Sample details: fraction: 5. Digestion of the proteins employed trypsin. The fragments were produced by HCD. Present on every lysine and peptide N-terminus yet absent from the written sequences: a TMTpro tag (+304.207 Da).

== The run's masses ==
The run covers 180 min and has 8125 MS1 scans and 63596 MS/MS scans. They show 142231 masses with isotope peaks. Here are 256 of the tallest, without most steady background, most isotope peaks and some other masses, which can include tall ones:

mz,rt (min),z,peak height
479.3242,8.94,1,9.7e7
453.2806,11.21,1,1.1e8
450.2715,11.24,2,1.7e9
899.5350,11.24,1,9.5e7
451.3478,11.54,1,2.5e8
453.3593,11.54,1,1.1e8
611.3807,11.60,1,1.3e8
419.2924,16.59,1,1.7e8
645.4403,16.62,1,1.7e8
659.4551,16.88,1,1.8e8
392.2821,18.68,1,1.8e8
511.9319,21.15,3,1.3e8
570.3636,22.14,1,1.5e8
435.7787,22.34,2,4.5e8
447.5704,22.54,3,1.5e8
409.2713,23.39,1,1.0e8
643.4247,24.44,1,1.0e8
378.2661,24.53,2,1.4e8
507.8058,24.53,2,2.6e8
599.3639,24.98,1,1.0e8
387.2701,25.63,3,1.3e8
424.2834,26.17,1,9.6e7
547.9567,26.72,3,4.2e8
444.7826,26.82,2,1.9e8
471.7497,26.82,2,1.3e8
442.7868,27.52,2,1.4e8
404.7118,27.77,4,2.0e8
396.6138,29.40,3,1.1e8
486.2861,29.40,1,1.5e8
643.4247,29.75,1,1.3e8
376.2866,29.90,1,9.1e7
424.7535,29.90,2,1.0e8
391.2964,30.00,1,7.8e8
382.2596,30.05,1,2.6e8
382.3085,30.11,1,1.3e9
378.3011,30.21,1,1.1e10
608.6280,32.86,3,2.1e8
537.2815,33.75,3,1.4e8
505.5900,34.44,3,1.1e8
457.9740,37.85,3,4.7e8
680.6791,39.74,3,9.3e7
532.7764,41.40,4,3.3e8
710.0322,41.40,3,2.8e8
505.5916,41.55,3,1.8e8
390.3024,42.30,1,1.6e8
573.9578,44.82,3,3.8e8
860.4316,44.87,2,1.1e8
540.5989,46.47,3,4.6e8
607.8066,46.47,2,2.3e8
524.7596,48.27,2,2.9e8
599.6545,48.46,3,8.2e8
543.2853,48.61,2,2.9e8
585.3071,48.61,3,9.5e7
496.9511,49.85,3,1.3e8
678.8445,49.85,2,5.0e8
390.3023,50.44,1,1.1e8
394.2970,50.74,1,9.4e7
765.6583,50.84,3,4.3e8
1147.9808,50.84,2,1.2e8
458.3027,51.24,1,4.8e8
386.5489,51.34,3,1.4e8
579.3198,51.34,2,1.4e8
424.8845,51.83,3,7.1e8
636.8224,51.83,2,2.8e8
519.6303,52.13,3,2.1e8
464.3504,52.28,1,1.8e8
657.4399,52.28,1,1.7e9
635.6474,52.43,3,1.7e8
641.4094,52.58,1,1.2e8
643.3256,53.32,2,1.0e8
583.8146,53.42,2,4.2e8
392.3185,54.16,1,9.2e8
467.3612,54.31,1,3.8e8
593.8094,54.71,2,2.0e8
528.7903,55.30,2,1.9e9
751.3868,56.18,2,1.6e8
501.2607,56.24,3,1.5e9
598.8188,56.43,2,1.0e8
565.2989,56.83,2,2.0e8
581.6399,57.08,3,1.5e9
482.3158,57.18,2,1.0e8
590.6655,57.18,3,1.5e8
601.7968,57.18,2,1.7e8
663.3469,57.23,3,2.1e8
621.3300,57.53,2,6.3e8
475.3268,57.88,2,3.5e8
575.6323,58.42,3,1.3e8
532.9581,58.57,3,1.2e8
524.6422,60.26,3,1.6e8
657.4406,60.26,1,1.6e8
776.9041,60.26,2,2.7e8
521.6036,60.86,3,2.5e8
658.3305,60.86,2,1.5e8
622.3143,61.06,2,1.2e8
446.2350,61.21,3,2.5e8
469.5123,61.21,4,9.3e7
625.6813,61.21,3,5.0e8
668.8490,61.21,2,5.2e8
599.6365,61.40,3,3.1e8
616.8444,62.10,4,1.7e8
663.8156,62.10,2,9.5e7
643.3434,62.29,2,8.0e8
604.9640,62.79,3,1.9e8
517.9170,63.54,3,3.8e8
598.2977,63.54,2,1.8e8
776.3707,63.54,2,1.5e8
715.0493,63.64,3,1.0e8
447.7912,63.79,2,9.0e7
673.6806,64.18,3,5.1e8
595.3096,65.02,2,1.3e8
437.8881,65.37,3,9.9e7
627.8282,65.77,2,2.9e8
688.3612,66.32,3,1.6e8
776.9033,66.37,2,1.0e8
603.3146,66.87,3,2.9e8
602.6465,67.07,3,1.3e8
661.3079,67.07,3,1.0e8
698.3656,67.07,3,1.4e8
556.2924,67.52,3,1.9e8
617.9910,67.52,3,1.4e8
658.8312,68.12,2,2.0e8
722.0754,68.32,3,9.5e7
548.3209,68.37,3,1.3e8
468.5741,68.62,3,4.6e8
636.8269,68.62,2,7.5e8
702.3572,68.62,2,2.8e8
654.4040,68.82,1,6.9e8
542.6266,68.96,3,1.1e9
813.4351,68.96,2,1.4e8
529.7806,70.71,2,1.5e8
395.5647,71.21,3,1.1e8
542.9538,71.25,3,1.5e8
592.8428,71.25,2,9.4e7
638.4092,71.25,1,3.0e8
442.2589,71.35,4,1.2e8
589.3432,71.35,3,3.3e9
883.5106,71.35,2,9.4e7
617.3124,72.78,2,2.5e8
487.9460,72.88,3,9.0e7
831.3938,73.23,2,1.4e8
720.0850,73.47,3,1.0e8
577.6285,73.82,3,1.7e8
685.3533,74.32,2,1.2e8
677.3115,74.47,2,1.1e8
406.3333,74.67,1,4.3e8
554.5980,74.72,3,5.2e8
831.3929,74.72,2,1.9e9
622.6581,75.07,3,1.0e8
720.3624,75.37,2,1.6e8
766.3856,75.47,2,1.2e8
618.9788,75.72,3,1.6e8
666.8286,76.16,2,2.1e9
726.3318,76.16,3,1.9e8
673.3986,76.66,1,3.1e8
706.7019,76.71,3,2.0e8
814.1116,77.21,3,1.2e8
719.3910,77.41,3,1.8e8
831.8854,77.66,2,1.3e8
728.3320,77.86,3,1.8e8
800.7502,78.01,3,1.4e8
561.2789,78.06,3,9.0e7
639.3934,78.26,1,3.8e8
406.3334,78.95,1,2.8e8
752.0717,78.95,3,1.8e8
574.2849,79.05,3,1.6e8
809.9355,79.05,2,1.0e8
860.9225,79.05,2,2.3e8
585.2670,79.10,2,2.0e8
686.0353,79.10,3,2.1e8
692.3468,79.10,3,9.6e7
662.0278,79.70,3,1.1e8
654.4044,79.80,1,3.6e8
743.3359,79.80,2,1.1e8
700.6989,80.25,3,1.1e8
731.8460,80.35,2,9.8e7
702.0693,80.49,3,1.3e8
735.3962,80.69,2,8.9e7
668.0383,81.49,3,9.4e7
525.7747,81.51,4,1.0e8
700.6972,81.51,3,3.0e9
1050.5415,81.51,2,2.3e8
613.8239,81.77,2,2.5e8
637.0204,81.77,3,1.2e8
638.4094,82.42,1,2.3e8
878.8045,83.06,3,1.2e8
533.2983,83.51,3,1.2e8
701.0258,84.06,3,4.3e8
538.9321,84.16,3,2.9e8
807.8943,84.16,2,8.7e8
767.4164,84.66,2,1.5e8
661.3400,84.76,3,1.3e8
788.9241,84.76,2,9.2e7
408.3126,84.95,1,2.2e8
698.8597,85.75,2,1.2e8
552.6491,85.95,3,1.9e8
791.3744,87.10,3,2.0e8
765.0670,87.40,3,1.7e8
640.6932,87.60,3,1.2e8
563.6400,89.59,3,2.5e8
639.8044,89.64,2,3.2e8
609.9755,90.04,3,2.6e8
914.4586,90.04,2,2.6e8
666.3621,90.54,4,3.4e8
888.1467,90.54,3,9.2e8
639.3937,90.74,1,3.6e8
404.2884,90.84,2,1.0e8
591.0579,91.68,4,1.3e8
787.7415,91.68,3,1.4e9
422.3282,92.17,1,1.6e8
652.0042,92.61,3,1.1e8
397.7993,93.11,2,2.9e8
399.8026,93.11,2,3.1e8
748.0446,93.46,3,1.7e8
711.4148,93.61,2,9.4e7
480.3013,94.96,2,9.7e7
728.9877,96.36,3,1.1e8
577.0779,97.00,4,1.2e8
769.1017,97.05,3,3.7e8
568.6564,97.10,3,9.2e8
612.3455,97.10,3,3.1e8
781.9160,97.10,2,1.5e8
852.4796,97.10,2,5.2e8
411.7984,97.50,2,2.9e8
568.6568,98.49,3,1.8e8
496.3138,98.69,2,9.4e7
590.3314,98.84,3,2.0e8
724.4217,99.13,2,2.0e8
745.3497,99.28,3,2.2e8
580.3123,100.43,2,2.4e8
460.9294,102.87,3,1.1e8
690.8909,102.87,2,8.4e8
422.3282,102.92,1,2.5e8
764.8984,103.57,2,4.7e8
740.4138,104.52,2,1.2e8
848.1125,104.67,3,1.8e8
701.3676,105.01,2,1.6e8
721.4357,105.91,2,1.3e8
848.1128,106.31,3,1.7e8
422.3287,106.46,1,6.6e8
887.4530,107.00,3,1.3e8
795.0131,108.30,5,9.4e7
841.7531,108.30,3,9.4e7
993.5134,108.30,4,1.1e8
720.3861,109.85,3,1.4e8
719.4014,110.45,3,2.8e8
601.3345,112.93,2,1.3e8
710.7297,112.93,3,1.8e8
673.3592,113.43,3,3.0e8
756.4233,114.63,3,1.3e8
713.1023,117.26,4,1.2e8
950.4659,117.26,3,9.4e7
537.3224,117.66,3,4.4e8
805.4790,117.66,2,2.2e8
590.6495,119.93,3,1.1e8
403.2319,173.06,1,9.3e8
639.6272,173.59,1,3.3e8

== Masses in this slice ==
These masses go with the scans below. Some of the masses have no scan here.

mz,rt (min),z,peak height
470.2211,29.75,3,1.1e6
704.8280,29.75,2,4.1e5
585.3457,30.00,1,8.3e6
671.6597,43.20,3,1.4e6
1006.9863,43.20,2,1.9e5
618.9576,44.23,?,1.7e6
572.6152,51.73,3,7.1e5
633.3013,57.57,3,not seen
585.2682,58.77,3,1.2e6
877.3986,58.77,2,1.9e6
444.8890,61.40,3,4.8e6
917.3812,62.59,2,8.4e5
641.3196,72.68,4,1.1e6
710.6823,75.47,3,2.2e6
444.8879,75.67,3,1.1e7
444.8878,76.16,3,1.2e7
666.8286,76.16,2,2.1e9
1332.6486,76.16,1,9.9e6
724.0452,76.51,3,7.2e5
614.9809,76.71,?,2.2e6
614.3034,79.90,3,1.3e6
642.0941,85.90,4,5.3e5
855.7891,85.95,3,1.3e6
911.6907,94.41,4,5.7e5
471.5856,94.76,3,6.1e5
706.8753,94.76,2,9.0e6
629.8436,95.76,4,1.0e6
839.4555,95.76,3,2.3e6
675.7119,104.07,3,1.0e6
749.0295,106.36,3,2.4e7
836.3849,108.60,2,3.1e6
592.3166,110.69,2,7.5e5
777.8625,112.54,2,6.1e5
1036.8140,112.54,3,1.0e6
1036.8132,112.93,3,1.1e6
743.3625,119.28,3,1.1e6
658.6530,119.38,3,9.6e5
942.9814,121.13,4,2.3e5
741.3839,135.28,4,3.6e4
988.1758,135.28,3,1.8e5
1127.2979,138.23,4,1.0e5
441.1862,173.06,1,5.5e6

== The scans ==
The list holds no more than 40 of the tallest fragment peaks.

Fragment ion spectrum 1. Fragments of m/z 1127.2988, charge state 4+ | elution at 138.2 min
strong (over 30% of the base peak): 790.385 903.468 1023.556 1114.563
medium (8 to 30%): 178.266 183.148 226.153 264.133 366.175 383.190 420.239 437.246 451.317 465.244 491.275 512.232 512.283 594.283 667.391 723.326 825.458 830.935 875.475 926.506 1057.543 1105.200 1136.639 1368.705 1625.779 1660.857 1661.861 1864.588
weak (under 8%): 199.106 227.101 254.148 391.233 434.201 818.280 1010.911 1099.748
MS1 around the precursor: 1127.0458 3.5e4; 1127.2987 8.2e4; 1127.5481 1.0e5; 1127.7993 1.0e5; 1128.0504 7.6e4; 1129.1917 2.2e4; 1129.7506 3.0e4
Peak assignments:
  903.468 b(6)
  1023.556 y(7)
  790.385 b(5)
  1114.563 b(9)
  512.283 y(7)²⁺
  366.175 int PGGPG
  491.275 b(2)
  451.317 y(1)
  420.239 b(1)
  830.935 y(13)²⁺
  825.458 y(5)
  1661.861 y(13) 13C
  512.232 int PGVEE
  926.506 y(6)
  667.391 y(3)
  383.190 int DLPG
  1136.639 y(8)
  465.244 int PGGPGV
  1660.857 y(13)
  1057.543 b(8)
  1625.779 b(14)
  875.475 a(6)
  227.101 int EP
  199.106 int PT
  254.148 int PGV
Suggested sequence: DAPSDLPGGPGVEEPLPTPSDFPTS(+79.97)PPENSLPTGTSEK via the M+1 peak 40%; else DAPSDLPGGPGVEEPLPT(+79.97)PSDFPTSPPENSLPTGTSEK via the M+1 peak 30%; else DAPSDLPGGPGVEEPLPTPS(+79.97)DFPTSPPENSLPTGTSEK via the M+1 peak 15%

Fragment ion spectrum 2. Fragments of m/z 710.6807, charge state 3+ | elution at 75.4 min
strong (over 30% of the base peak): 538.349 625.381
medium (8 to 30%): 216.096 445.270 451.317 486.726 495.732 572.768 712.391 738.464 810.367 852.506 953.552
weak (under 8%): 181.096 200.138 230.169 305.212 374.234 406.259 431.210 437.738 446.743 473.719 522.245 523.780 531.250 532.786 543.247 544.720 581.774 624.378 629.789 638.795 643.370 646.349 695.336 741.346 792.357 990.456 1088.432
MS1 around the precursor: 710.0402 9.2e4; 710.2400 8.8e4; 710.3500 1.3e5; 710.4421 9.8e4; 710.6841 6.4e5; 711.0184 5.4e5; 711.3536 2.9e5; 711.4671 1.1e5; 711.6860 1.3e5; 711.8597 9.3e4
Peak assignments:
  625.381 y(3)
  538.349 y(2)
  451.317 y(1)
  445.270 b(2)-H3PO4
  738.464 y(4)
  810.367 b(5)-H3PO4
  852.506 y(5)
  953.552 y(6)
  216.096 int TN
  543.247 b(2)
  305.212 intact tag
  643.370 b(4)-H3PO4
  1088.432 b(7)-H2O
  741.346 b(4)
Suggested sequence: S(+79.97)APTS(+79.97)PTATNISSK 98%

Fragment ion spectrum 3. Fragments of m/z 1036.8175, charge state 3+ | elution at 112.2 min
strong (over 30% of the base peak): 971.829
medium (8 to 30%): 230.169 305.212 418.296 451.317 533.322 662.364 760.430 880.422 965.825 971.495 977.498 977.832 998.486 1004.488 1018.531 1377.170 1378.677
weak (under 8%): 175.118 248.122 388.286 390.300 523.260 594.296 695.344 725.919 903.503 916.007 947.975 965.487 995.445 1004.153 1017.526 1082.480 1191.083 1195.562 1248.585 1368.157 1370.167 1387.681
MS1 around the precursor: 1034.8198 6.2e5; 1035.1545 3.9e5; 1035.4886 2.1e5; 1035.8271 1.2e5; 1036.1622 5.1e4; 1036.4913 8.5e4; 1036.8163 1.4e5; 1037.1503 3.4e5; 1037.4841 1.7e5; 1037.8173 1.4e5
Peak assignments:
  880.422 y(8)
  533.322 b(2)
  1018.531 b(6)
  662.364 b(3)
  305.212 intact tag
  418.296 b(1)
  760.430 b(8)-H3PO4²⁺
  1082.480 y(10)
  175.118 y(1)
  523.260 y(4)
  1004.153 p-H3PO4³⁺
  594.296 y(5)
  695.344 y(6)
  390.300 a(1)
  1195.562 y(11)
  995.445 y(9)
  903.503 b(5)
  725.919 b(7)²⁺
Suggested sequence: LDELQDKS(+79.97)ES(+79.97)LSDNATAFSNR 98%

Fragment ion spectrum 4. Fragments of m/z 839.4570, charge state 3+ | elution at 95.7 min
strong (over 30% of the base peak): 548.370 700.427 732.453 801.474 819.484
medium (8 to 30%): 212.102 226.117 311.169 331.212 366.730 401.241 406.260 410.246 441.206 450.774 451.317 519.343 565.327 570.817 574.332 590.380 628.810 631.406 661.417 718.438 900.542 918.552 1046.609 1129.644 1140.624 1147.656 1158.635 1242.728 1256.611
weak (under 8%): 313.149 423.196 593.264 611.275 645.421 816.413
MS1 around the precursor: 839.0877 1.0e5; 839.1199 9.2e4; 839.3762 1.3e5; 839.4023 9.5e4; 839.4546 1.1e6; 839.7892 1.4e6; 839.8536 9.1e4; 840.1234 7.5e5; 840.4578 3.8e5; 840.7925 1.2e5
Peak assignments:
  548.370 y(2)
  801.474 b(6)-H2O
  819.484 b(6)
  732.453 b(5)
  661.417 b(4)
  900.542 b(7)-H2O
  590.380 b(3)
  918.552 b(7)
  226.117 int PQ
  1256.611 y(8)
  1129.644 b(9)-H2O
  451.317 y(1)
  631.406 y(3)-H3PO4
  519.343 b(2)
  1046.609 b(8)
  628.810 y(8)²⁺
  1158.635 y(8)-H3PO4
  1147.656 b(9)
  441.206 int PQSQ
  1242.728 b(10)-H2O
  718.438 y(4)-H3PO4
  406.260 b(1)
  313.149 int PQS
  816.413 y(4)
Suggested sequence: TIAAASVQTLPQSQST(+79.97)PK 95%; else TIAAASVQTLPQSQS(+79.97)TPK 5%

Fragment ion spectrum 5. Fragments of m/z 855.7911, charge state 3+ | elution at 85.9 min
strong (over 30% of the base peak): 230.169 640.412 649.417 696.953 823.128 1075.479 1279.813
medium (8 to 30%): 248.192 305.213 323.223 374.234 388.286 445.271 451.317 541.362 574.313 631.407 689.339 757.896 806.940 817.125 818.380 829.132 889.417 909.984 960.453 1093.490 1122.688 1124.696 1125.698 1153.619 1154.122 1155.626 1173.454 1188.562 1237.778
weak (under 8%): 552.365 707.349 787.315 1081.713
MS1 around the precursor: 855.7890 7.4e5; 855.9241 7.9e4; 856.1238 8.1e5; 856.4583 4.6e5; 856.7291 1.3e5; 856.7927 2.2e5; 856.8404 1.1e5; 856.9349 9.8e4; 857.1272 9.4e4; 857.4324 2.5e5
Peak assignments:
  823.128 p-H3PO4³⁺
  649.417 y(3)
  640.412 y(6)²⁺
  1075.479 b(8)-H3PO4
  696.953 y(7)²⁺
  1279.813 y(6)
  1188.562 b(9)-H3PO4
  451.317 y(1)
  305.213 intact tag
  689.339 b(4)-H3PO4
  909.984 b(12)-H3PO4²⁺
  818.380 b(5)-H3PO4
  1173.454 b(8)
  631.407 y(3)-H2O
  889.417 b(6)-H3PO4
  541.362 y(4)²⁺
  445.271 b(2)-H3PO4
  574.313 b(3)-H3PO4
  960.453 b(7)-H3PO4
  787.315 b(4)
  552.365 y(2)
  1081.713 y(4)
Suggested sequence: S(+79.97)AEDEAADLPTKPTK 99%

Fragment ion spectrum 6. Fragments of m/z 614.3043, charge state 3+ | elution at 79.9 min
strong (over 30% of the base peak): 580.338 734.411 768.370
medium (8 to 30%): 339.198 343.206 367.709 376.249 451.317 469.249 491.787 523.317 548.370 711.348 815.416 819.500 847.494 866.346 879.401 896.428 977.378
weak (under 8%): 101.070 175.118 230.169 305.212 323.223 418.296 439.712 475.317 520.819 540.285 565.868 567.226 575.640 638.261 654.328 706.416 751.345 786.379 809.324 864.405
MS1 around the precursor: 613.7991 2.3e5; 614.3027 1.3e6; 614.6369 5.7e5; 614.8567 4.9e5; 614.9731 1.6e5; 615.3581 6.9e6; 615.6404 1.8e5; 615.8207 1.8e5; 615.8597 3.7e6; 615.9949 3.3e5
Peak assignments:
  734.411 b(5)
  580.338 b(3)
  768.370 y(9)-H3PO4
  343.206 y(3)
  866.346 y(9)
  847.494 b(6)
  523.317 b(2)
  469.249 y(5)-H3PO4
  376.249 b(1)
  819.500 a(6)
  977.378 y(10)-NH3
  896.428 y(10)-H3PO4
  711.348 y(8)-H3PO4
  175.118 y(1)
  567.226 y(5)
  540.285 y(6)-H3PO4
  101.070 Q immonium
  654.328 y(7)-H3PO4
  809.324 y(8)
  305.212 intact tag
  706.416 a(5)
  638.261 y(6)
Suggested sequence: AFGPGLQGGNAGS(+79.97)PAR 98%

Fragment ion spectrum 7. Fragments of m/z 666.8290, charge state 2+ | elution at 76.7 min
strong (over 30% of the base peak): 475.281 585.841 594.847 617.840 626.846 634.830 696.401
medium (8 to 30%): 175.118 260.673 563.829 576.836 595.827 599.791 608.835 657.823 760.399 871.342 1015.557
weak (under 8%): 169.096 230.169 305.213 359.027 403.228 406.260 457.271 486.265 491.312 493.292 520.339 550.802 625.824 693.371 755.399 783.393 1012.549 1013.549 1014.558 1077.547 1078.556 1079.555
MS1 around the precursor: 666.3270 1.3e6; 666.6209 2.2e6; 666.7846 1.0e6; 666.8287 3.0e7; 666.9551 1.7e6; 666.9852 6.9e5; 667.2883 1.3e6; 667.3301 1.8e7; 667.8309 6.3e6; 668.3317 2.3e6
Peak assignments:
  634.830 p-CH4SO²⁺
  617.840 p-H3PO4²⁺
  475.281 b(2)-H3PO4
  696.401 y(6)-CH4SO
  760.399 y(6)
  175.118 y(1)
  657.823 p-H2O²⁺
  403.228 y(3)
  783.393 b(4)
  406.260 b(1)
  486.265 y(4)-CH4SO
  305.213 intact tag
  755.399 a(4)
Suggested sequence: TS(+79.97)PLM(+15.99)LDR 99%

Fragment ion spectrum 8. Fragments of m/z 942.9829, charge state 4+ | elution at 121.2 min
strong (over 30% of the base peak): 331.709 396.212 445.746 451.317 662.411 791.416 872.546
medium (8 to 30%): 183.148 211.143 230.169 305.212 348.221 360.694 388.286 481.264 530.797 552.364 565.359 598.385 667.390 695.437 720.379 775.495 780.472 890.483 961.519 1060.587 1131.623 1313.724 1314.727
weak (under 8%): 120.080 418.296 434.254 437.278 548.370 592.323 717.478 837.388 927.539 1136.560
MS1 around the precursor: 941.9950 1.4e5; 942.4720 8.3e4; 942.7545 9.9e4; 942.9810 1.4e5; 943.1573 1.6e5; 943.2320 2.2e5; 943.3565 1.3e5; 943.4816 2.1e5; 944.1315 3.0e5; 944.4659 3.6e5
Peak assignments:
  662.411 y(3)
  451.317 y(1)
  331.709 y(3)²⁺
  872.546 y(5)
  791.416 b(5)
  961.519 b(7)
  890.483 b(6)
  1060.587 b(8)
  183.148 int PL-CO
  565.359 y(2)
  1131.623 b(9)
  305.212 intact tag
  720.379 b(4)
  1314.727 b(11)-H3PO4 13C
  211.143 int PL
  1313.724 b(11)-H3PO4
  775.495 y(4)
  434.254 b(1)
  592.323 b(3)
Suggested sequence: ESAQAVAVALS(+79.97)PKES(+79.97)SEDTEVPLPNK 35%; else ESAQAVAVALS(+79.97)PKESS(+79.97)EDTEVPLPNK 30%; else ESAQAVAVALS(+79.97)PKESSEDT(+79.97)EVPLPNK 15%; else ESAQAVAVALSPKES(+79.97)S(+79.97)EDTEVPLPNK 5%

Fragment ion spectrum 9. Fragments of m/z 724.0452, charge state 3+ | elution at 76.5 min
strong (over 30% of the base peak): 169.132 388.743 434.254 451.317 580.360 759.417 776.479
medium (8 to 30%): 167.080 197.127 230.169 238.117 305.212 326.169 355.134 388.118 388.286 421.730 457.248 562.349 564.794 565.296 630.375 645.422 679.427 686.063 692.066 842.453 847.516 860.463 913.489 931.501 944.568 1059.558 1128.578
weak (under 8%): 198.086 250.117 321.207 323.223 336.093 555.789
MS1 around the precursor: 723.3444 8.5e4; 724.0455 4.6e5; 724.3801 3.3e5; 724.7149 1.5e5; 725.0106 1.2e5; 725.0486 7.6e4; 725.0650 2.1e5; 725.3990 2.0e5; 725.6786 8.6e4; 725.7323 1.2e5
Peak assignments:
  776.479 y(4)
  580.360 y(2)
  388.743 y(4)²⁺
  451.317 y(1)
  434.254 b(1)
  169.132 int PV-CO
  1128.578 b(9)-H3PO4
  679.427 y(3)
  197.127 int PV
  944.568 y(6)
  305.212 intact tag
  562.349 y(2)-H2O
  847.516 y(5)
  326.169 int PVE
Suggested sequence: ET(+79.97)APAETAAPAPVEK 55%; else ETAPAET(+79.97)AAPAPVEK 40%

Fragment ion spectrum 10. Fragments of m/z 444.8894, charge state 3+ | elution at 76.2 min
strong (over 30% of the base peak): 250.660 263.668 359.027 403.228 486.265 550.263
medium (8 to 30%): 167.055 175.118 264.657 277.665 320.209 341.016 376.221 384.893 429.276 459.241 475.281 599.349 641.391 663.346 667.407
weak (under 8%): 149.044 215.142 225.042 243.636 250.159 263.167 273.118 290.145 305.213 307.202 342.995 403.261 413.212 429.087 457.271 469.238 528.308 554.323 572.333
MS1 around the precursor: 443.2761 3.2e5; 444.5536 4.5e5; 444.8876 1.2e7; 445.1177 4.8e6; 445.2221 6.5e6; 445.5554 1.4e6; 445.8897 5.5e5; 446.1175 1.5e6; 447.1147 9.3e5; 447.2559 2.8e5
Peak assignments:
  486.265 y(4)-CH4SO
  550.263 y(4)
  403.228 y(3)
  175.118 y(1)
  475.281 b(2)-H3PO4
  599.349 y(5)-CH4SO
  663.346 y(5)
  290.145 y(2)
  305.213 intact tag
  273.118 y(2)-NH3
  572.333 b(3)-H3PO4
Suggested sequence: TS(+79.97)PLM(+15.99)LDR 75%; else T(+79.97)SPLM(+15.99)LDR 20%

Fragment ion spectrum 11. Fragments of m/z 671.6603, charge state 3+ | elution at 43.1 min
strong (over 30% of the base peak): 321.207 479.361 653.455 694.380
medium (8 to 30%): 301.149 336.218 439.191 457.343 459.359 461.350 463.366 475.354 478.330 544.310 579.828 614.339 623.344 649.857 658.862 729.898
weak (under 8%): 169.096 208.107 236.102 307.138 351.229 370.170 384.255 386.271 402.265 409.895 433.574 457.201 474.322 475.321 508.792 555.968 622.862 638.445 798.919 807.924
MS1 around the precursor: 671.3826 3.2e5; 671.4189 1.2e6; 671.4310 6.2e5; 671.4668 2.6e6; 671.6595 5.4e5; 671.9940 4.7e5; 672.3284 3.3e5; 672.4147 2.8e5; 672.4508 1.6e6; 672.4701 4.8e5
Peak assignments:
  694.380 b(13)²⁺
  658.862 b(12)²⁺
  649.857 b(12)-H2O²⁺
  623.344 b(11)²⁺
  729.898 b(14)²⁺
  579.828 b(10)²⁺
  614.339 b(11)-H2O²⁺
  544.310 b(9)²⁺
  301.149 y(4)
  508.792 b(8)²⁺
  370.170 y(5)-H3PO4
  807.924 b(16)-H3PO4²⁺
  457.201 y(6)-H3PO4
Suggested sequence: RPAASSAAAASAAASS(+79.97)PAGG 85%; else RPAASSAAAASAAAS(+79.97)SPAGG 5%

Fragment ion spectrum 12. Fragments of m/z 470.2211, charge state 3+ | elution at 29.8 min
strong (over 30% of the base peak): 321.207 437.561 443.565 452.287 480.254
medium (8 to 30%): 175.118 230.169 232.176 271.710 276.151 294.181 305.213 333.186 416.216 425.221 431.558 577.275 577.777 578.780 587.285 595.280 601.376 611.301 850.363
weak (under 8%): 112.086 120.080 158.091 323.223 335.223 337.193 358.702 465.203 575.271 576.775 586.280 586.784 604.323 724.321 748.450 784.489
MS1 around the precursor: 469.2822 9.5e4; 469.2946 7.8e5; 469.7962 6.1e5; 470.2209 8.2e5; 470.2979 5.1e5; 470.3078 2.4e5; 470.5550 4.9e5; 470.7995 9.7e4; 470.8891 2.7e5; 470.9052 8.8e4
Peak assignments:
  437.561 p-H3PO4³⁺
  480.254 y(4)
  175.118 y(1)
  577.275 y(5)-H2O
  416.216 b(5)-H3PO4²⁺
  294.181 b(3)-H3PO4²⁺
  333.186 y(3)
  595.280 y(5)
  305.213 intact tag
  850.363 y(8)-H3PO4
  465.203 b(5)²⁺
  120.080 F immonium
  158.091 y(1)-NH3
  724.321 y(6)
  358.702 b(4)-H3PO4²⁺
  112.086 R-NH3 immonium
Suggested sequence: RGS(+79.97)EDFGTR 98%

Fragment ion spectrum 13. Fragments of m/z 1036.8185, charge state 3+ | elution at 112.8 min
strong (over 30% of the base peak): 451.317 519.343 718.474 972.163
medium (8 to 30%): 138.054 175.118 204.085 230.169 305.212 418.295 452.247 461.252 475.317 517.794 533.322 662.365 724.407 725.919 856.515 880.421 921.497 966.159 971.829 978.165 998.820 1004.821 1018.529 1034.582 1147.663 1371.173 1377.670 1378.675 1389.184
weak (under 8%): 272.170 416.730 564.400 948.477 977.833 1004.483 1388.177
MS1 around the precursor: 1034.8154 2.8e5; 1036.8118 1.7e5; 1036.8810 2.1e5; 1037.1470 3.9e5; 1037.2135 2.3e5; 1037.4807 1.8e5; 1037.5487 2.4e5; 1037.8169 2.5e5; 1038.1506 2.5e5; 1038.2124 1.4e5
Peak assignments:
  880.421 y(8)
  305.212 intact tag
  725.919 b(7)²⁺
  533.322 b(2)
  1018.529 b(6)
  175.118 y(1)
  662.365 b(3)
  418.295 b(1)
Suggested sequence: LDELQDKSES(+79.97)LS(+79.97)DNATAFSNR 35%; else LDELQDKS(+79.97)ESLS(+79.97)DNATAFSNR 25%; else LDELQDKS(+79.97)ES(+79.97)LSDNATAFSNR 15%

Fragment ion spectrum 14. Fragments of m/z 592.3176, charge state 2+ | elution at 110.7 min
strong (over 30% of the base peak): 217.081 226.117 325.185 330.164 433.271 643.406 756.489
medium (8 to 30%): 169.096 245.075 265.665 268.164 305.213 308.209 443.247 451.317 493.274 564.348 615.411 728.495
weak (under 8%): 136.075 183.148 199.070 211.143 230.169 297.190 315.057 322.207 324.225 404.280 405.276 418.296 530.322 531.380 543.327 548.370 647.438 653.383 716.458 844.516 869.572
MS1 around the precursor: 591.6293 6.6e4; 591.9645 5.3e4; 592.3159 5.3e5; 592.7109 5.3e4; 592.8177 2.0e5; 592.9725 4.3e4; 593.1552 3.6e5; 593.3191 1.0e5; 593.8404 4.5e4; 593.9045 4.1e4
Peak assignments:
  433.271 b(1)
  643.406 b(3)
  756.489 b(4)
  330.164 y(3)-H3PO4
  217.081 y(2)-H3PO4
  615.411 a(3)
  443.247 y(4)-H3PO4
  728.495 a(4)
  305.213 intact tag
  405.276 a(1)
  543.327 p-H3PO4²⁺
  653.383 y(6)-H3PO4
  530.322 b(2)
  869.572 b(5)
  315.057 y(2)
  324.225 int PLL
  183.148 int PL-CO
  211.143 int PL
Suggested sequence: QPLLLS(+79.97)E 98%

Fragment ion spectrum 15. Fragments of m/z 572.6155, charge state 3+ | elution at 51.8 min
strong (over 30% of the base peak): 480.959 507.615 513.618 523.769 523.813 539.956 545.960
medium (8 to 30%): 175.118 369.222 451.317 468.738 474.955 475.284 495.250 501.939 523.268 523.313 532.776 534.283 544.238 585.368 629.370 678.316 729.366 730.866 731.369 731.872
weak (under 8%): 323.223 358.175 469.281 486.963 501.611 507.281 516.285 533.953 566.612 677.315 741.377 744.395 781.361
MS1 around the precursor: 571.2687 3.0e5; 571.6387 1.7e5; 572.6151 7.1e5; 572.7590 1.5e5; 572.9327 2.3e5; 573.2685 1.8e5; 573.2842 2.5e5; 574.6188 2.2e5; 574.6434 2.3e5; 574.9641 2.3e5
Peak assignments:
  539.956 p-H3PO4³⁺
  629.370 y(5)
  175.118 y(1)
  544.238 b(6)²⁺
  495.250 b(6)-H3PO4²⁺
  566.612 p-H2O³⁺
  744.395 y(6)
  516.285 y(4)
  358.175 b(3)²⁺
Suggested sequence: SRS(+79.97)EQDLLNNR 45%; else S(+79.97)RSEQDLLNNR 20%

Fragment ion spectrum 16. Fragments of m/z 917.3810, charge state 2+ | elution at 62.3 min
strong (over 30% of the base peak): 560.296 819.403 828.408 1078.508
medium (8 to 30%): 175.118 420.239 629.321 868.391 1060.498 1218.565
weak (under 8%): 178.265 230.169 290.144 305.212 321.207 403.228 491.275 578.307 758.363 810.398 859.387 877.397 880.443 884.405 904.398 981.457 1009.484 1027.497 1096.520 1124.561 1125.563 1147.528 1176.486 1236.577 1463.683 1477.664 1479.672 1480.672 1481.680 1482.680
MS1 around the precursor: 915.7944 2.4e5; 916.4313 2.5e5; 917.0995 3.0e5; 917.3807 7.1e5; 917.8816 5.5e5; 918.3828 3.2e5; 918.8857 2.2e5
Peak assignments:
  1078.508 y(10)-H3PO4
  560.296 b(3)-H3PO4
  868.391 p-H3PO4²⁺
  629.321 y(5)
  420.239 b(1)
  175.118 y(1)
  884.405 y(8)-H3PO4
  491.275 b(2)
  758.363 y(6)
  981.457 y(9)-H3PO4
  1176.486 y(10)
  403.228 y(3)
  290.144 y(2)
  305.212 intact tag
Suggested sequence: DAS(+79.97)PPGS(+79.97)EPEIDR 99%

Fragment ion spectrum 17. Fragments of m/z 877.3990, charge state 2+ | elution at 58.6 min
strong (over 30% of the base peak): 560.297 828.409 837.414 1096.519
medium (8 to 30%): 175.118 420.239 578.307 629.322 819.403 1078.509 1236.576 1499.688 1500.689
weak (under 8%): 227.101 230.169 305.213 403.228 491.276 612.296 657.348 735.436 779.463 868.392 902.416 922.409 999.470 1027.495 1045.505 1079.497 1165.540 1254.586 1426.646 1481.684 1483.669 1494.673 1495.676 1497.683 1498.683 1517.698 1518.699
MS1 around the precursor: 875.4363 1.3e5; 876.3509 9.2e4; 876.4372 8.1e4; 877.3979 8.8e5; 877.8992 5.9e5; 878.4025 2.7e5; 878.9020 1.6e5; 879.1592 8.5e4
Relative to scan 16, the neutral mass is about 79.96 Da lighter. The peaks in common include that scan's b(1), b(2), y(1), y(3) and y(5). Shifted by that mass: that scan's y(10) to 1096.519.
Peak assignments:
  828.409 p-H3PO4²⁺
  1096.519 y(10)
  560.297 b(3)-H3PO4
  629.322 y(5)
  1236.576 y(12)-H3PO4
  420.239 b(1)
  175.118 y(1)
  1078.509 y(10)-H2O
  1027.495 b(8)-H3PO4
  999.470 y(9)
  902.416 y(8)
  491.276 b(2)
  403.228 y(3)
  1165.540 y(11)-H3PO4
  612.296 y(5)-NH3
  1079.497 y(10)-NH3
  657.348 b(4)-H3PO4
  305.213 intact tag
  868.392 p-H2O²⁺
  227.101 int EP
Suggested sequence: DAS(+79.97)PPGSEPEIDR 99%

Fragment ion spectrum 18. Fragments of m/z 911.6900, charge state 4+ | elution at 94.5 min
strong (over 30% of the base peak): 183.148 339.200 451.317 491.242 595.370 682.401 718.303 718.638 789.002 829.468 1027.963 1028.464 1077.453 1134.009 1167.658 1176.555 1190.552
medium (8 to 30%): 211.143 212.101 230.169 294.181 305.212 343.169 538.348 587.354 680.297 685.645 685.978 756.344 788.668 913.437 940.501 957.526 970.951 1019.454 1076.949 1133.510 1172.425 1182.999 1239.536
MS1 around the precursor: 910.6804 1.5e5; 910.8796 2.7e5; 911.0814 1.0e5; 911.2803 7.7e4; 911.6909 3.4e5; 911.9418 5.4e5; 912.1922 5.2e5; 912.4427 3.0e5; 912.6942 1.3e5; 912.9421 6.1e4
Peak assignments:
  682.401 y(4)
  1028.464 b(16)-H3PO4²⁺ 13C
  789.002 b(18)³⁺ 13C
  595.370 y(3)
  829.468 y(5)
  718.638 b(16)³⁺ 13C
  451.317 y(1)
  1027.963 b(16)-H3PO4²⁺
  491.242 b(6)²⁺
  183.148 int LP-CO
  339.200 int PIQ
  1134.009 b(18)-H3PO4²⁺ 13C
  718.303 b(16)³⁺
  1167.658 y(8)
  1077.453 b(16)²⁺ 13C
  788.668 b(18)³⁺
  343.169 b(3)²⁺
  538.348 y(2)
  957.526 y(6)
  587.354 b(3)-H3PO4
  1133.510 b(18)-H3PO4²⁺
  940.501 y(6)-NH3
  211.143 int LP
  1076.949 b(16)²⁺
  305.212 intact tag
  212.101 int PN
  294.181 b(3)-H3PO4²⁺
Suggested sequence: GRS(+79.97)PAQPADREEEDDDPNLPIQFSGSK 85%

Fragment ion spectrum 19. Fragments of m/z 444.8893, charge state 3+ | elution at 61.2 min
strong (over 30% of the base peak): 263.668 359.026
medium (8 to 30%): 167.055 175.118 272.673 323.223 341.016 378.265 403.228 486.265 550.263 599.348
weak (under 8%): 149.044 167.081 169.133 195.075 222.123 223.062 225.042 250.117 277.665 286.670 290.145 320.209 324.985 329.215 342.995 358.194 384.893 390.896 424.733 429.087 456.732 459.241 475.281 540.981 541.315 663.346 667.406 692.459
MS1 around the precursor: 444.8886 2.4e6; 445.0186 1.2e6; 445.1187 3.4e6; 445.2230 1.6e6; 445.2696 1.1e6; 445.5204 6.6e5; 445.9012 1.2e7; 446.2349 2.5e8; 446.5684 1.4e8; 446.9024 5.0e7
Peak assignments:
  486.265 y(4)-CH4SO
  550.263 y(4)
  403.228 y(3)
  378.265 a(1)
  175.118 y(1)
  599.348 y(5)-CH4SO
  663.346 y(5)
  475.281 b(2)-H3PO4
  290.145 y(2)
Suggested sequence: TS(+79.97)PLM(+15.99)LDR 70%; else T(+79.97)SPLM(+15.99)LDR 20%

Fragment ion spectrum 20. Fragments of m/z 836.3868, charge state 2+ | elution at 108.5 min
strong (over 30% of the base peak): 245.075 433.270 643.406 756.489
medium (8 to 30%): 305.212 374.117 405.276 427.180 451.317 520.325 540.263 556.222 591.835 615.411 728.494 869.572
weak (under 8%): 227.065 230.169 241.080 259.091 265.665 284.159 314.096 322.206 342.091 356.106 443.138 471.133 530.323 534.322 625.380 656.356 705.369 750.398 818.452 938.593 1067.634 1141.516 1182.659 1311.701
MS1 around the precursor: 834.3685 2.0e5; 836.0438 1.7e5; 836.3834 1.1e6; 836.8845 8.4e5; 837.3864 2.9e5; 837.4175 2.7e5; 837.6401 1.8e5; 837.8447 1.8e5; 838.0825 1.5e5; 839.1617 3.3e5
Against scan 14, the neutral mass is about 488.14 Da heavier. The peaks in common include that scan's b(1), b(2), b(3), b(4) and b(5).
Peak assignments:
  433.270 b(1)
  756.489 b(4)
  643.406 b(3)
  245.075 y(2)-H2O
  869.572 b(5)
  615.411 a(3)
  728.494 a(4)
  405.276 a(1)
  374.117 y(3)-H2O
  305.212 intact tag
  1067.634 b(7)-H3PO4
  1182.659 b(8)-H3PO4
  1311.701 b(9)-H3PO4
  938.593 b(6)-H3PO4
  1141.516 y(10)-H3PO4
  530.323 b(2)
  259.091 int EE
  241.080 int EE-H2O
Suggested sequence: QPLLLS(+79.97)EDEED 99%

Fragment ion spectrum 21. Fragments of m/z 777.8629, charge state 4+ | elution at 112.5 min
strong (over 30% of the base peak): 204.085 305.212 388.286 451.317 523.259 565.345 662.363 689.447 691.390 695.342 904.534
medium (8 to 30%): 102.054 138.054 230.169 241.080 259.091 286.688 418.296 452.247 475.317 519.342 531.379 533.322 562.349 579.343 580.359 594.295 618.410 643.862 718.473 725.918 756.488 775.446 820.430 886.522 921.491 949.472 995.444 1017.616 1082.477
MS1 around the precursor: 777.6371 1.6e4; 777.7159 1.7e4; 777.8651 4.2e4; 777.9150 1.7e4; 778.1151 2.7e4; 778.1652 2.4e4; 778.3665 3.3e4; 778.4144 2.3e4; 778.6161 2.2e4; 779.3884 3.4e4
The same neutral mass as scan 3, at another charge and at about the same time. Shared peaks include that scan's b(2), b(3), b(7)²⁺, y(4), y(5), y(6), y(9) and y(10).
Peak assignments:
  305.212 intact tag
  662.363 b(3)
  695.342 y(6)
  523.259 y(4)
  594.295 y(5)
  418.296 b(1)
  775.446 b(4)
  725.918 b(7)²⁺
  533.322 b(2)
  1082.477 y(10)
  995.444 y(9)
  102.054 E immonium
Suggested sequence: LDELQDKS(+79.97)ES(+79.97)LSDNATAFSNR 80%; else LDELQDKSES(+79.97)LS(+79.97)DNATAFSNR 10%

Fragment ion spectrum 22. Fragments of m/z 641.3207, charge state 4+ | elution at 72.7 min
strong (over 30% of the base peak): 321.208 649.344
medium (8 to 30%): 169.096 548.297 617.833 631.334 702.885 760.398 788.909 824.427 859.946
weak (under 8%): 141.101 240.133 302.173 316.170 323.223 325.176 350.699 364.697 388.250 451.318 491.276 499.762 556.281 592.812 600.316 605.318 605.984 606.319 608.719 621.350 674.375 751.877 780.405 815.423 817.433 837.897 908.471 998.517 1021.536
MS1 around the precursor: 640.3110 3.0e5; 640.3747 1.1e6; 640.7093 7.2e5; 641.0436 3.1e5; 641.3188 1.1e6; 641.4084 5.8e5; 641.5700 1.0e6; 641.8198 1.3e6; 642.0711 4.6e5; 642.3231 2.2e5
Peak assignments:
  649.344 b(4)
  788.909 y(16)-H3PO4²⁺
  824.427 y(17)-H3PO4²⁺
  702.885 y(14)-H3PO4²⁺
  631.334 b(4)-H2O
  548.297 b(3)
  859.946 y(18)-H3PO4²⁺
  760.398 y(15)-H3PO4²⁺
  617.833 y(12)-H3PO4²⁺
  169.096 int PA
  621.350 a(4)
  908.471 y(19)-H3PO4²⁺
  556.281 y(5)-H3PO4
  817.433 b(6)
  141.101 int PA-CO
  1021.536 y(10)-H3PO4
  491.276 b(2)
  240.133 int PAA
  837.897 y(16)²⁺
  751.877 y(14)²⁺
  674.375 y(13)-H3PO4²⁺
Suggested sequence: GEGTPAAGDGLGRPLGPTPSQS(+79.97)R 40%; else GEGTPAAGDGLGRPLGPTPS(+79.97)QSR 40%; else GEGTPAAGDGLGRPLGPT(+79.97)PSQSR 20%

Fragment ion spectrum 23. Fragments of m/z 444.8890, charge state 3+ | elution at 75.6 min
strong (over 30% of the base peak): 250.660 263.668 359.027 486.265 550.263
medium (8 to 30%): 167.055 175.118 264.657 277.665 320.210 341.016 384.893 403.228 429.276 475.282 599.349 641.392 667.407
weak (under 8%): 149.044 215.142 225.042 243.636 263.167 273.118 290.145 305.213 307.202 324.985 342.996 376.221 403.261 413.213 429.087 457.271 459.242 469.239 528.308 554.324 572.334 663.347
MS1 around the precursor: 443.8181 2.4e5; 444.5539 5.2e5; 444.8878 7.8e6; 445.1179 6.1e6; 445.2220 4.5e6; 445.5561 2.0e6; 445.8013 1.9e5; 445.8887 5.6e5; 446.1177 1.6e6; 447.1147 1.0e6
Peak assignments:
  486.265 y(4)-CH4SO
  550.263 y(4)
  403.228 y(3)
  175.118 y(1)
  475.282 b(2)-H3PO4
  599.349 y(5)-CH4SO
  663.347 y(5)
  290.145 y(2)
  273.118 y(2)-NH3
  305.213 intact tag
  572.334 b(3)-H3PO4
Suggested sequence: TS(+79.97)PLM(+15.99)LDR 75%; else T(+79.97)SPLM(+15.99)LDR 20%

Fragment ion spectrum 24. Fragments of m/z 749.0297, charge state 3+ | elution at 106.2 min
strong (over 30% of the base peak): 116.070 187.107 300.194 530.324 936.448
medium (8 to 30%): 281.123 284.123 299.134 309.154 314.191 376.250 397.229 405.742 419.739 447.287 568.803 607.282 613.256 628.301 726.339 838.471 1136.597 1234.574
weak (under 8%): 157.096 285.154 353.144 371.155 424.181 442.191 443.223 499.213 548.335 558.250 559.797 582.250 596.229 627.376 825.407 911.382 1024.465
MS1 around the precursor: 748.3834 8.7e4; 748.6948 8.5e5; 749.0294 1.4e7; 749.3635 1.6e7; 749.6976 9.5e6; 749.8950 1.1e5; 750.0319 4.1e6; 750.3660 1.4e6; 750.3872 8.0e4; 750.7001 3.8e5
Peak assignments:
  530.324 b(3)-H3PO4
  116.070 y(1)
  187.107 y(2)
  936.448 b(6)
  838.471 b(6)-H3PO4
  447.287 b(2)
  628.301 b(3)
  284.123 int PAD
  299.134 int NPS
  376.250 b(1)
  1234.574 b(9)
  607.282 int PPNPSN
  281.123 int NPS-H2O
  1136.597 b(9)-H3PO4
  309.154 int PPN
  627.376 b(4)-H3PO4
  582.250 int PSNPAD
  371.155 int PADS
  499.213 int PADSAG
  285.154 int GNL
  442.191 int PADSA
  825.407 y(9)-H2O
Suggested sequence: AAT(+79.97)PPNPSNPADSAGNLVAP 90%

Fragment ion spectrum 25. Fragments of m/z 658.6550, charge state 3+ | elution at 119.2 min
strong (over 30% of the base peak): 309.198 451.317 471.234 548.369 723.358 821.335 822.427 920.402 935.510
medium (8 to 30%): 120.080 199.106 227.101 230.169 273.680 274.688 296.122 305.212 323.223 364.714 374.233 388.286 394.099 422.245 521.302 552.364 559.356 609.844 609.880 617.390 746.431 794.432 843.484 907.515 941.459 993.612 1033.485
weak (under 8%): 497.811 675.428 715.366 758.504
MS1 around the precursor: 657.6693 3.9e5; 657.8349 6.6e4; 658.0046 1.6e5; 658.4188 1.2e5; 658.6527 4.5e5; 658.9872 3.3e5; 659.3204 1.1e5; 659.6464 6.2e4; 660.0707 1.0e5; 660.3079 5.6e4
Peak assignments:
  548.369 y(2)
  471.234 y(5)²⁺
  935.510 b(6)-H3PO4
  451.317 y(1)
  723.358 b(4)-H3PO4
  822.427 b(5)-H3PO4
  309.198 y(3)-H3PO4²⁺
  821.335 b(4)
  920.402 b(5)
  422.245 y(5)-H3PO4²⁺
  394.099 int PES(+79.97)
  843.484 y(5)-H3PO4
  617.390 y(3)-H3PO4
  1033.485 b(6)
  274.688 y(2)²⁺
  227.101 int PE
  305.212 intact tag
  746.431 y(4)-H3PO4
  199.106 int PE-CO
  941.459 y(5)
  521.302 b(2)-H3PO4
  120.080 F immonium
  715.366 y(3)
Suggested sequence: S(+79.97)FSDVLPES(+79.97)PK 60%; else SFS(+79.97)DVLPES(+79.97)PK 40%

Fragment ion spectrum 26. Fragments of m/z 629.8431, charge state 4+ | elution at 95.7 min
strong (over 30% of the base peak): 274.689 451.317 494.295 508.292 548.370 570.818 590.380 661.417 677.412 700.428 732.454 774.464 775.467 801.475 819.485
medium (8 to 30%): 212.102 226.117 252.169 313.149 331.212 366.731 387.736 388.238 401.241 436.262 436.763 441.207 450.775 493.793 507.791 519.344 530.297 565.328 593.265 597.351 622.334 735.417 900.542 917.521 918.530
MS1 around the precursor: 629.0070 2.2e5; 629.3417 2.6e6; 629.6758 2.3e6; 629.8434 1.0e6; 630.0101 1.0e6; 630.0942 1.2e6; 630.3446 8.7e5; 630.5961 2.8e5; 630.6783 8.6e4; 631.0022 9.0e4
The same neutral mass as scan 4, in a different charge state and at about the same time. A modification may sit on another residue here, which would move the fragments between the two sites. Recurring here: that scan's b(2), b(3), b(4), b(5), y(1) and y(2).
Peak assignments:
  548.370 y(2)
  801.475 b(6)-H3PO4
  590.380 b(3)
  661.417 b(4)
  274.689 y(2)²⁺
  732.454 b(5)
  451.317 y(1)
  441.207 int PQSQ
  519.344 b(2)
  900.542 b(7)-H3PO4
  313.149 int PQS
Suggested sequence: TIAAAS(+79.97)VQTLPQSQSTPK 60%; else TIAAASVQT(+79.97)LPQSQSTPK 10%; else TIAAASVQTLPQSQST(+79.97)PK 5%

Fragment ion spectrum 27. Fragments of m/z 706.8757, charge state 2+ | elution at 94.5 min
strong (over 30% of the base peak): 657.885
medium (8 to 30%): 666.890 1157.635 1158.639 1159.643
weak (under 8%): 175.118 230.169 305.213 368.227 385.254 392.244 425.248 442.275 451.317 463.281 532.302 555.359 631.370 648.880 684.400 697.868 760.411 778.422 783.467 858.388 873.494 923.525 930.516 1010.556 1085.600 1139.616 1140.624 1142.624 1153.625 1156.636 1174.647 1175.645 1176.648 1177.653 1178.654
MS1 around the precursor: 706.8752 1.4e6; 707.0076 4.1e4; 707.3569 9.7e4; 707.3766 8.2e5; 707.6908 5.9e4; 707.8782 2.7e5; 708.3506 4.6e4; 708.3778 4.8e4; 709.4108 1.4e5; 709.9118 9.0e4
Peak assignments:
  657.885 p-H3PO4²⁺
  555.359 y(5)
  760.411 b(5)-H3PO4
  442.275 y(4)
  175.118 y(1)
  783.467 y(7)
  532.302 b(3)-H3PO4
  425.248 y(4)-NH3
  873.494 b(6)-H3PO4
  930.516 b(7)-H3PO4
  631.370 b(4)-H3PO4
  368.227 y(3)-NH3
  392.244 b(1)
  305.213 intact tag
  684.400 y(6)
  923.525 y(9)-H3PO4
  697.868 p-H2O²⁺
  858.388 b(5)
  463.281 b(2)
  385.254 y(3)
Suggested sequence: SAS(+79.97)VEIGPLR 99%

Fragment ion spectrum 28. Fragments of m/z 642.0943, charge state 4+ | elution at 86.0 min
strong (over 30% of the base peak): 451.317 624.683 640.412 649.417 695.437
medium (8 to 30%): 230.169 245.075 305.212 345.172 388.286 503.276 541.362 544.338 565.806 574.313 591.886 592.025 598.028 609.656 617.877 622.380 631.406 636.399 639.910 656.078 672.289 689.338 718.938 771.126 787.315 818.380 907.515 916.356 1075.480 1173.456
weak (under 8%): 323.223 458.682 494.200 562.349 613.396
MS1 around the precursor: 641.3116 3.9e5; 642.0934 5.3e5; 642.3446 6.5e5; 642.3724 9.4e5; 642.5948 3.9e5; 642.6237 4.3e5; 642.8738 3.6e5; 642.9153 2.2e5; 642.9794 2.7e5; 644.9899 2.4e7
Same neutral mass as scan 5, at another charge and at about the same time. Shared peaks include scan 5's b(4), b(8), y(1), y(3), y(4)²⁺ and y(6)²⁺.
Peak assignments:
  640.412 y(6)²⁺
  649.417 y(3)
  451.317 y(1)
  1173.456 b(8)
  1075.480 b(8)-H3PO4
  916.356 b(5)
  631.406 y(3)-H2O
  787.315 b(4)
  305.212 intact tag
  672.289 b(3)
  574.313 b(3)-H3PO4
  245.075 int ED
  689.338 b(4)-H3PO4
  591.886 y(5)²⁺
  541.362 y(4)²⁺
  818.380 b(5)-H3PO4
Suggested sequence: S(+79.97)AEDEAADLPTKPTK 95%

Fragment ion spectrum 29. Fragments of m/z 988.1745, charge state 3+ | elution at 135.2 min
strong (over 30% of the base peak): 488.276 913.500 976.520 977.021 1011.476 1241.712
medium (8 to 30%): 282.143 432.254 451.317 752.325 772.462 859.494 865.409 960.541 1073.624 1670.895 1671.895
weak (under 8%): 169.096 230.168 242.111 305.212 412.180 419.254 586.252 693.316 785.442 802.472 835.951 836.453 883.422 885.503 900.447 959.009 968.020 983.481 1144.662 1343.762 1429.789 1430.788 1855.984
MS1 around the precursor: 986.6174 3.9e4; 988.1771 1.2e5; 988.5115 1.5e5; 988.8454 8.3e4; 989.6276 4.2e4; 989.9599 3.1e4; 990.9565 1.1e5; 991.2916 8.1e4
Peak assignments:
  977.021 y(21)²⁺ 13C
  1241.712 y(13)
  1011.476 b(6)
  976.520 y(21)²⁺
  913.500 b(6)-H3PO4
  488.276 b(2)-H3PO4
  960.541 y(10)
  282.143 int PPS
  752.325 b(4)-H2O
  1671.895 y(18) 13C
  859.494 y(9)
  865.409 b(5)-H2O
  1073.624 y(11)
  772.462 y(8)
  1670.895 y(18)
  432.254 y(4)
  836.453 y(18)²⁺ 13C
  1430.788 y(15) 13C
  169.096 int PA
  419.254 b(1)
  785.442 b(5)-H3PO4
  305.212 intact tag
  242.111 int SPG
  835.951 y(18)²⁺
  1144.662 y(12)
  883.422 b(5)
  586.252 b(2)
  1429.789 y(15)
  983.481 a(6)
Suggested sequence: NS(+79.97)PSLQPPSPGSSTPALTSGGILGLSR 99%

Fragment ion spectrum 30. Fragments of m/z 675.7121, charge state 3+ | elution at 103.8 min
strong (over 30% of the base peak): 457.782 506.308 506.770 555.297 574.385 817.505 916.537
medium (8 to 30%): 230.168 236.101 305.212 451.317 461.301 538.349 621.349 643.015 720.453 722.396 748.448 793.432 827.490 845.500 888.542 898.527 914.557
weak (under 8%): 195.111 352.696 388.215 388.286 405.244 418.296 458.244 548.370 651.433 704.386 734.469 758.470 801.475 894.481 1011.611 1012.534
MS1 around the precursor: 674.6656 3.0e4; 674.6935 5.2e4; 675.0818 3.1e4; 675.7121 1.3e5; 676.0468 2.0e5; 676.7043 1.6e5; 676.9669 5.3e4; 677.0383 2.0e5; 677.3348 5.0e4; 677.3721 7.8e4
Peak assignments:
  506.308 y(7)-H3PO4²⁺
  574.385 b(3)
  555.297 y(7)²⁺
  916.537 b(7)
  457.782 y(6)-H3PO4²⁺
  506.770 y(6)²⁺
  817.505 y(5)-H3PO4
  451.317 y(1)
  461.301 b(2)
  845.500 b(6)
  898.527 b(7)-H2O
  538.349 y(2)
  827.490 b(6)-H2O
  720.453 y(4)-H3PO4
  305.212 intact tag
  914.557 y(6)-H3PO4
  888.542 a(7)
  651.433 y(3)
  1011.611 y(7)-H3PO4
  195.111 int PP
  758.470 b(5)
  1012.534 y(6)
  458.244 y(5)²⁺
Suggested sequence: GVLPSSAPPPS(+79.97)LSK 98%

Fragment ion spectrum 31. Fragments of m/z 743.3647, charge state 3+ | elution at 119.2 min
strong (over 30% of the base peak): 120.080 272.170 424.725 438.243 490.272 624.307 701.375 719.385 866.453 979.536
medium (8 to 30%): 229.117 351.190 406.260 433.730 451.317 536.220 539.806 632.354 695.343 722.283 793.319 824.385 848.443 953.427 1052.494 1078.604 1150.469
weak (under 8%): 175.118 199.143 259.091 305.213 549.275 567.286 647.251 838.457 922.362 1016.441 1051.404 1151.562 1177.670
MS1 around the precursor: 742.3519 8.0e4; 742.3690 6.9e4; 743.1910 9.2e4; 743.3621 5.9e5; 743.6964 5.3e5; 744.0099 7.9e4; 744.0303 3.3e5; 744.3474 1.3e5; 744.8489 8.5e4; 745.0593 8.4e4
Peak assignments:
  866.453 b(5)
  438.243 y(4)-H3PO4
  979.536 b(6)
  120.080 F immonium
  272.170 y(2)
  624.307 y(6)-H3PO4
  701.375 b(4)-H2O
  719.385 b(4)
  1078.604 b(7)
  536.220 y(4)
  406.260 b(1)
  695.343 y(7)-H3PO4
  953.427 y(9)-H3PO4
  1052.494 y(10)-H3PO4
  722.283 y(6)
  229.117 int VE
  824.385 y(8)-H3PO4
  632.354 b(3)
  793.319 y(7)
  848.443 b(5)-H2O
  1150.469 y(10)
  838.457 a(5)
  1051.404 y(9)
  259.091 int EE
  305.213 intact tag
  1151.562 y(11)-H3PO4
  922.362 y(8)
  175.118 y(1)
  567.286 y(5)-H3PO4
  647.251 y(5)-H2O
  1177.670 b(8)
  199.143 int VV
Suggested sequence: TPESFIVVEEAGEPS(+79.97)PR 99%

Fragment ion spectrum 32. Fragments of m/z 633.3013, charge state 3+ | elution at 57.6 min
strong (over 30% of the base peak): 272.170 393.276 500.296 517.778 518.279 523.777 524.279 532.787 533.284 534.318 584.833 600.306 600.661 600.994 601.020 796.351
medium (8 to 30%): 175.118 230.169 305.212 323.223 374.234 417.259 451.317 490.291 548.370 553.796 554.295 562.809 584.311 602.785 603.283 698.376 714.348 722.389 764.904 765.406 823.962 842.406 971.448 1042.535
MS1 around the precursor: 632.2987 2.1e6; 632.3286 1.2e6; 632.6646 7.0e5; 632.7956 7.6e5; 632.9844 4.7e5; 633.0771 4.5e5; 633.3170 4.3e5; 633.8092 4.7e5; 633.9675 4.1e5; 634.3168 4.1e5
Peak assignments:
  600.306 y(5)
  796.351 b(5)-H2O
  842.406 y(7)
  714.348 y(6)
  175.118 y(1)
  971.448 y(8)
  305.212 intact tag
Suggested sequence: S(+79.97)PTGSLEQNPEQAR 75%; else SPT(+79.97)GSLEQNPEQAR 5%

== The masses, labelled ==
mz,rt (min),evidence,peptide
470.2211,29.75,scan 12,RGS(+79.97)EDFGTR
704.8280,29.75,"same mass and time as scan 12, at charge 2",RGS(+79.97)EDFGTR
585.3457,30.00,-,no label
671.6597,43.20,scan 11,RPAASSAAAASAAASS(+79.97)PAGG (site uncertain)
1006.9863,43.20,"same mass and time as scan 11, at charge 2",RPAASSAAAASAAASS(+79.97)PAGG (site uncertain)
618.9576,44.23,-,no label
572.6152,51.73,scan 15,SRS(+79.97)EQDLLNNR (only a guess)
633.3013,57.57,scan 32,S(+79.97)PTGSLEQNPEQAR (site uncertain)
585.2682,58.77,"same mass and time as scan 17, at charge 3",DAS(+79.97)PPGSEPEIDR
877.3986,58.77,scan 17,DAS(+79.97)PPGSEPEIDR
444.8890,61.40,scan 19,TS(+79.97)PLM(+15.99)LDR (site uncertain)
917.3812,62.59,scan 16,DAS(+79.97)PPGS(+79.97)EPEIDR
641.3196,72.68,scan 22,GEGTPAAGDGLGRPLGPTPSQS(+79.97)R (site uncertain)
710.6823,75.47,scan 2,S(+79.97)APTS(+79.97)PTATNISSK
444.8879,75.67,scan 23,TS(+79.97)PLM(+15.99)LDR (site uncertain)
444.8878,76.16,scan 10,TS(+79.97)PLM(+15.99)LDR (site uncertain)
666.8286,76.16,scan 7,TS(+79.97)PLM(+15.99)LDR
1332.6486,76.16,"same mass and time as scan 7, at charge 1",TS(+79.97)PLM(+15.99)LDR
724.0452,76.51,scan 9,ET(+79.97)APAETAAPAPVEK (site uncertain)
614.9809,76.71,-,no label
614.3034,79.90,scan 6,AFGPGLQGGNAGS(+79.97)PAR
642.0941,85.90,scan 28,S(+79.97)AEDEAADLPTKPTK
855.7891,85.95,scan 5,S(+79.97)AEDEAADLPTKPTK
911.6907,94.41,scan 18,GRS(+79.97)PAQPADREEEDDDPNLPIQFSGSK
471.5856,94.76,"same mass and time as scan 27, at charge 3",SAS(+79.97)VEIGPLR
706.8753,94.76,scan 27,SAS(+79.97)VEIGPLR
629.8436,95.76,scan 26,TIAAAS(+79.97)VQTLPQSQSTPK (uncertain)
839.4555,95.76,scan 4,TIAAASVQTLPQSQST(+79.97)PK (site uncertain)
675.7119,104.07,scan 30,GVLPSSAPPPS(+79.97)LSK
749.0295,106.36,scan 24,AAT(+79.97)PPNPSNPADSAGNLVAP
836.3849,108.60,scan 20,QPLLLS(+79.97)EDEED
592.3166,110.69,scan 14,QPLLLS(+79.97)E
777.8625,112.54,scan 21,LDELQDKS(+79.97)ES(+79.97)LSDNATAFSNR (site uncertain)
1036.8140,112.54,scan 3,LDELQDKS(+79.97)ES(+79.97)LSDNATAFSNR
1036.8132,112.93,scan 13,LDELQDKSES(+79.97)LS(+79.97)DNATAFSNR (only a guess)
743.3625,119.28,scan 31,TPESFIVVEEAGEPS(+79.97)PR
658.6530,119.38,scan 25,S(+79.97)FSDVLPES(+79.97)PK (site uncertain)
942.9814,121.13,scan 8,ESAQAVAVALS(+79.97)PKES(+79.97)SEDTEVPLPNK (site uncertain)
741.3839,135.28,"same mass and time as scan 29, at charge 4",NS(+79.97)PSLQPPSPGSSTPALTSGGILGLSR
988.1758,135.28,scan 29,NS(+79.97)PSLQPPSPGSSTPALTSGGILGLSR
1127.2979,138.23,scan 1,DAPSDLPGGPGVEEPLPTPSDFPTS(+79.97)PPENSLPTGTSEK via the M+1 peak (site uncertain)
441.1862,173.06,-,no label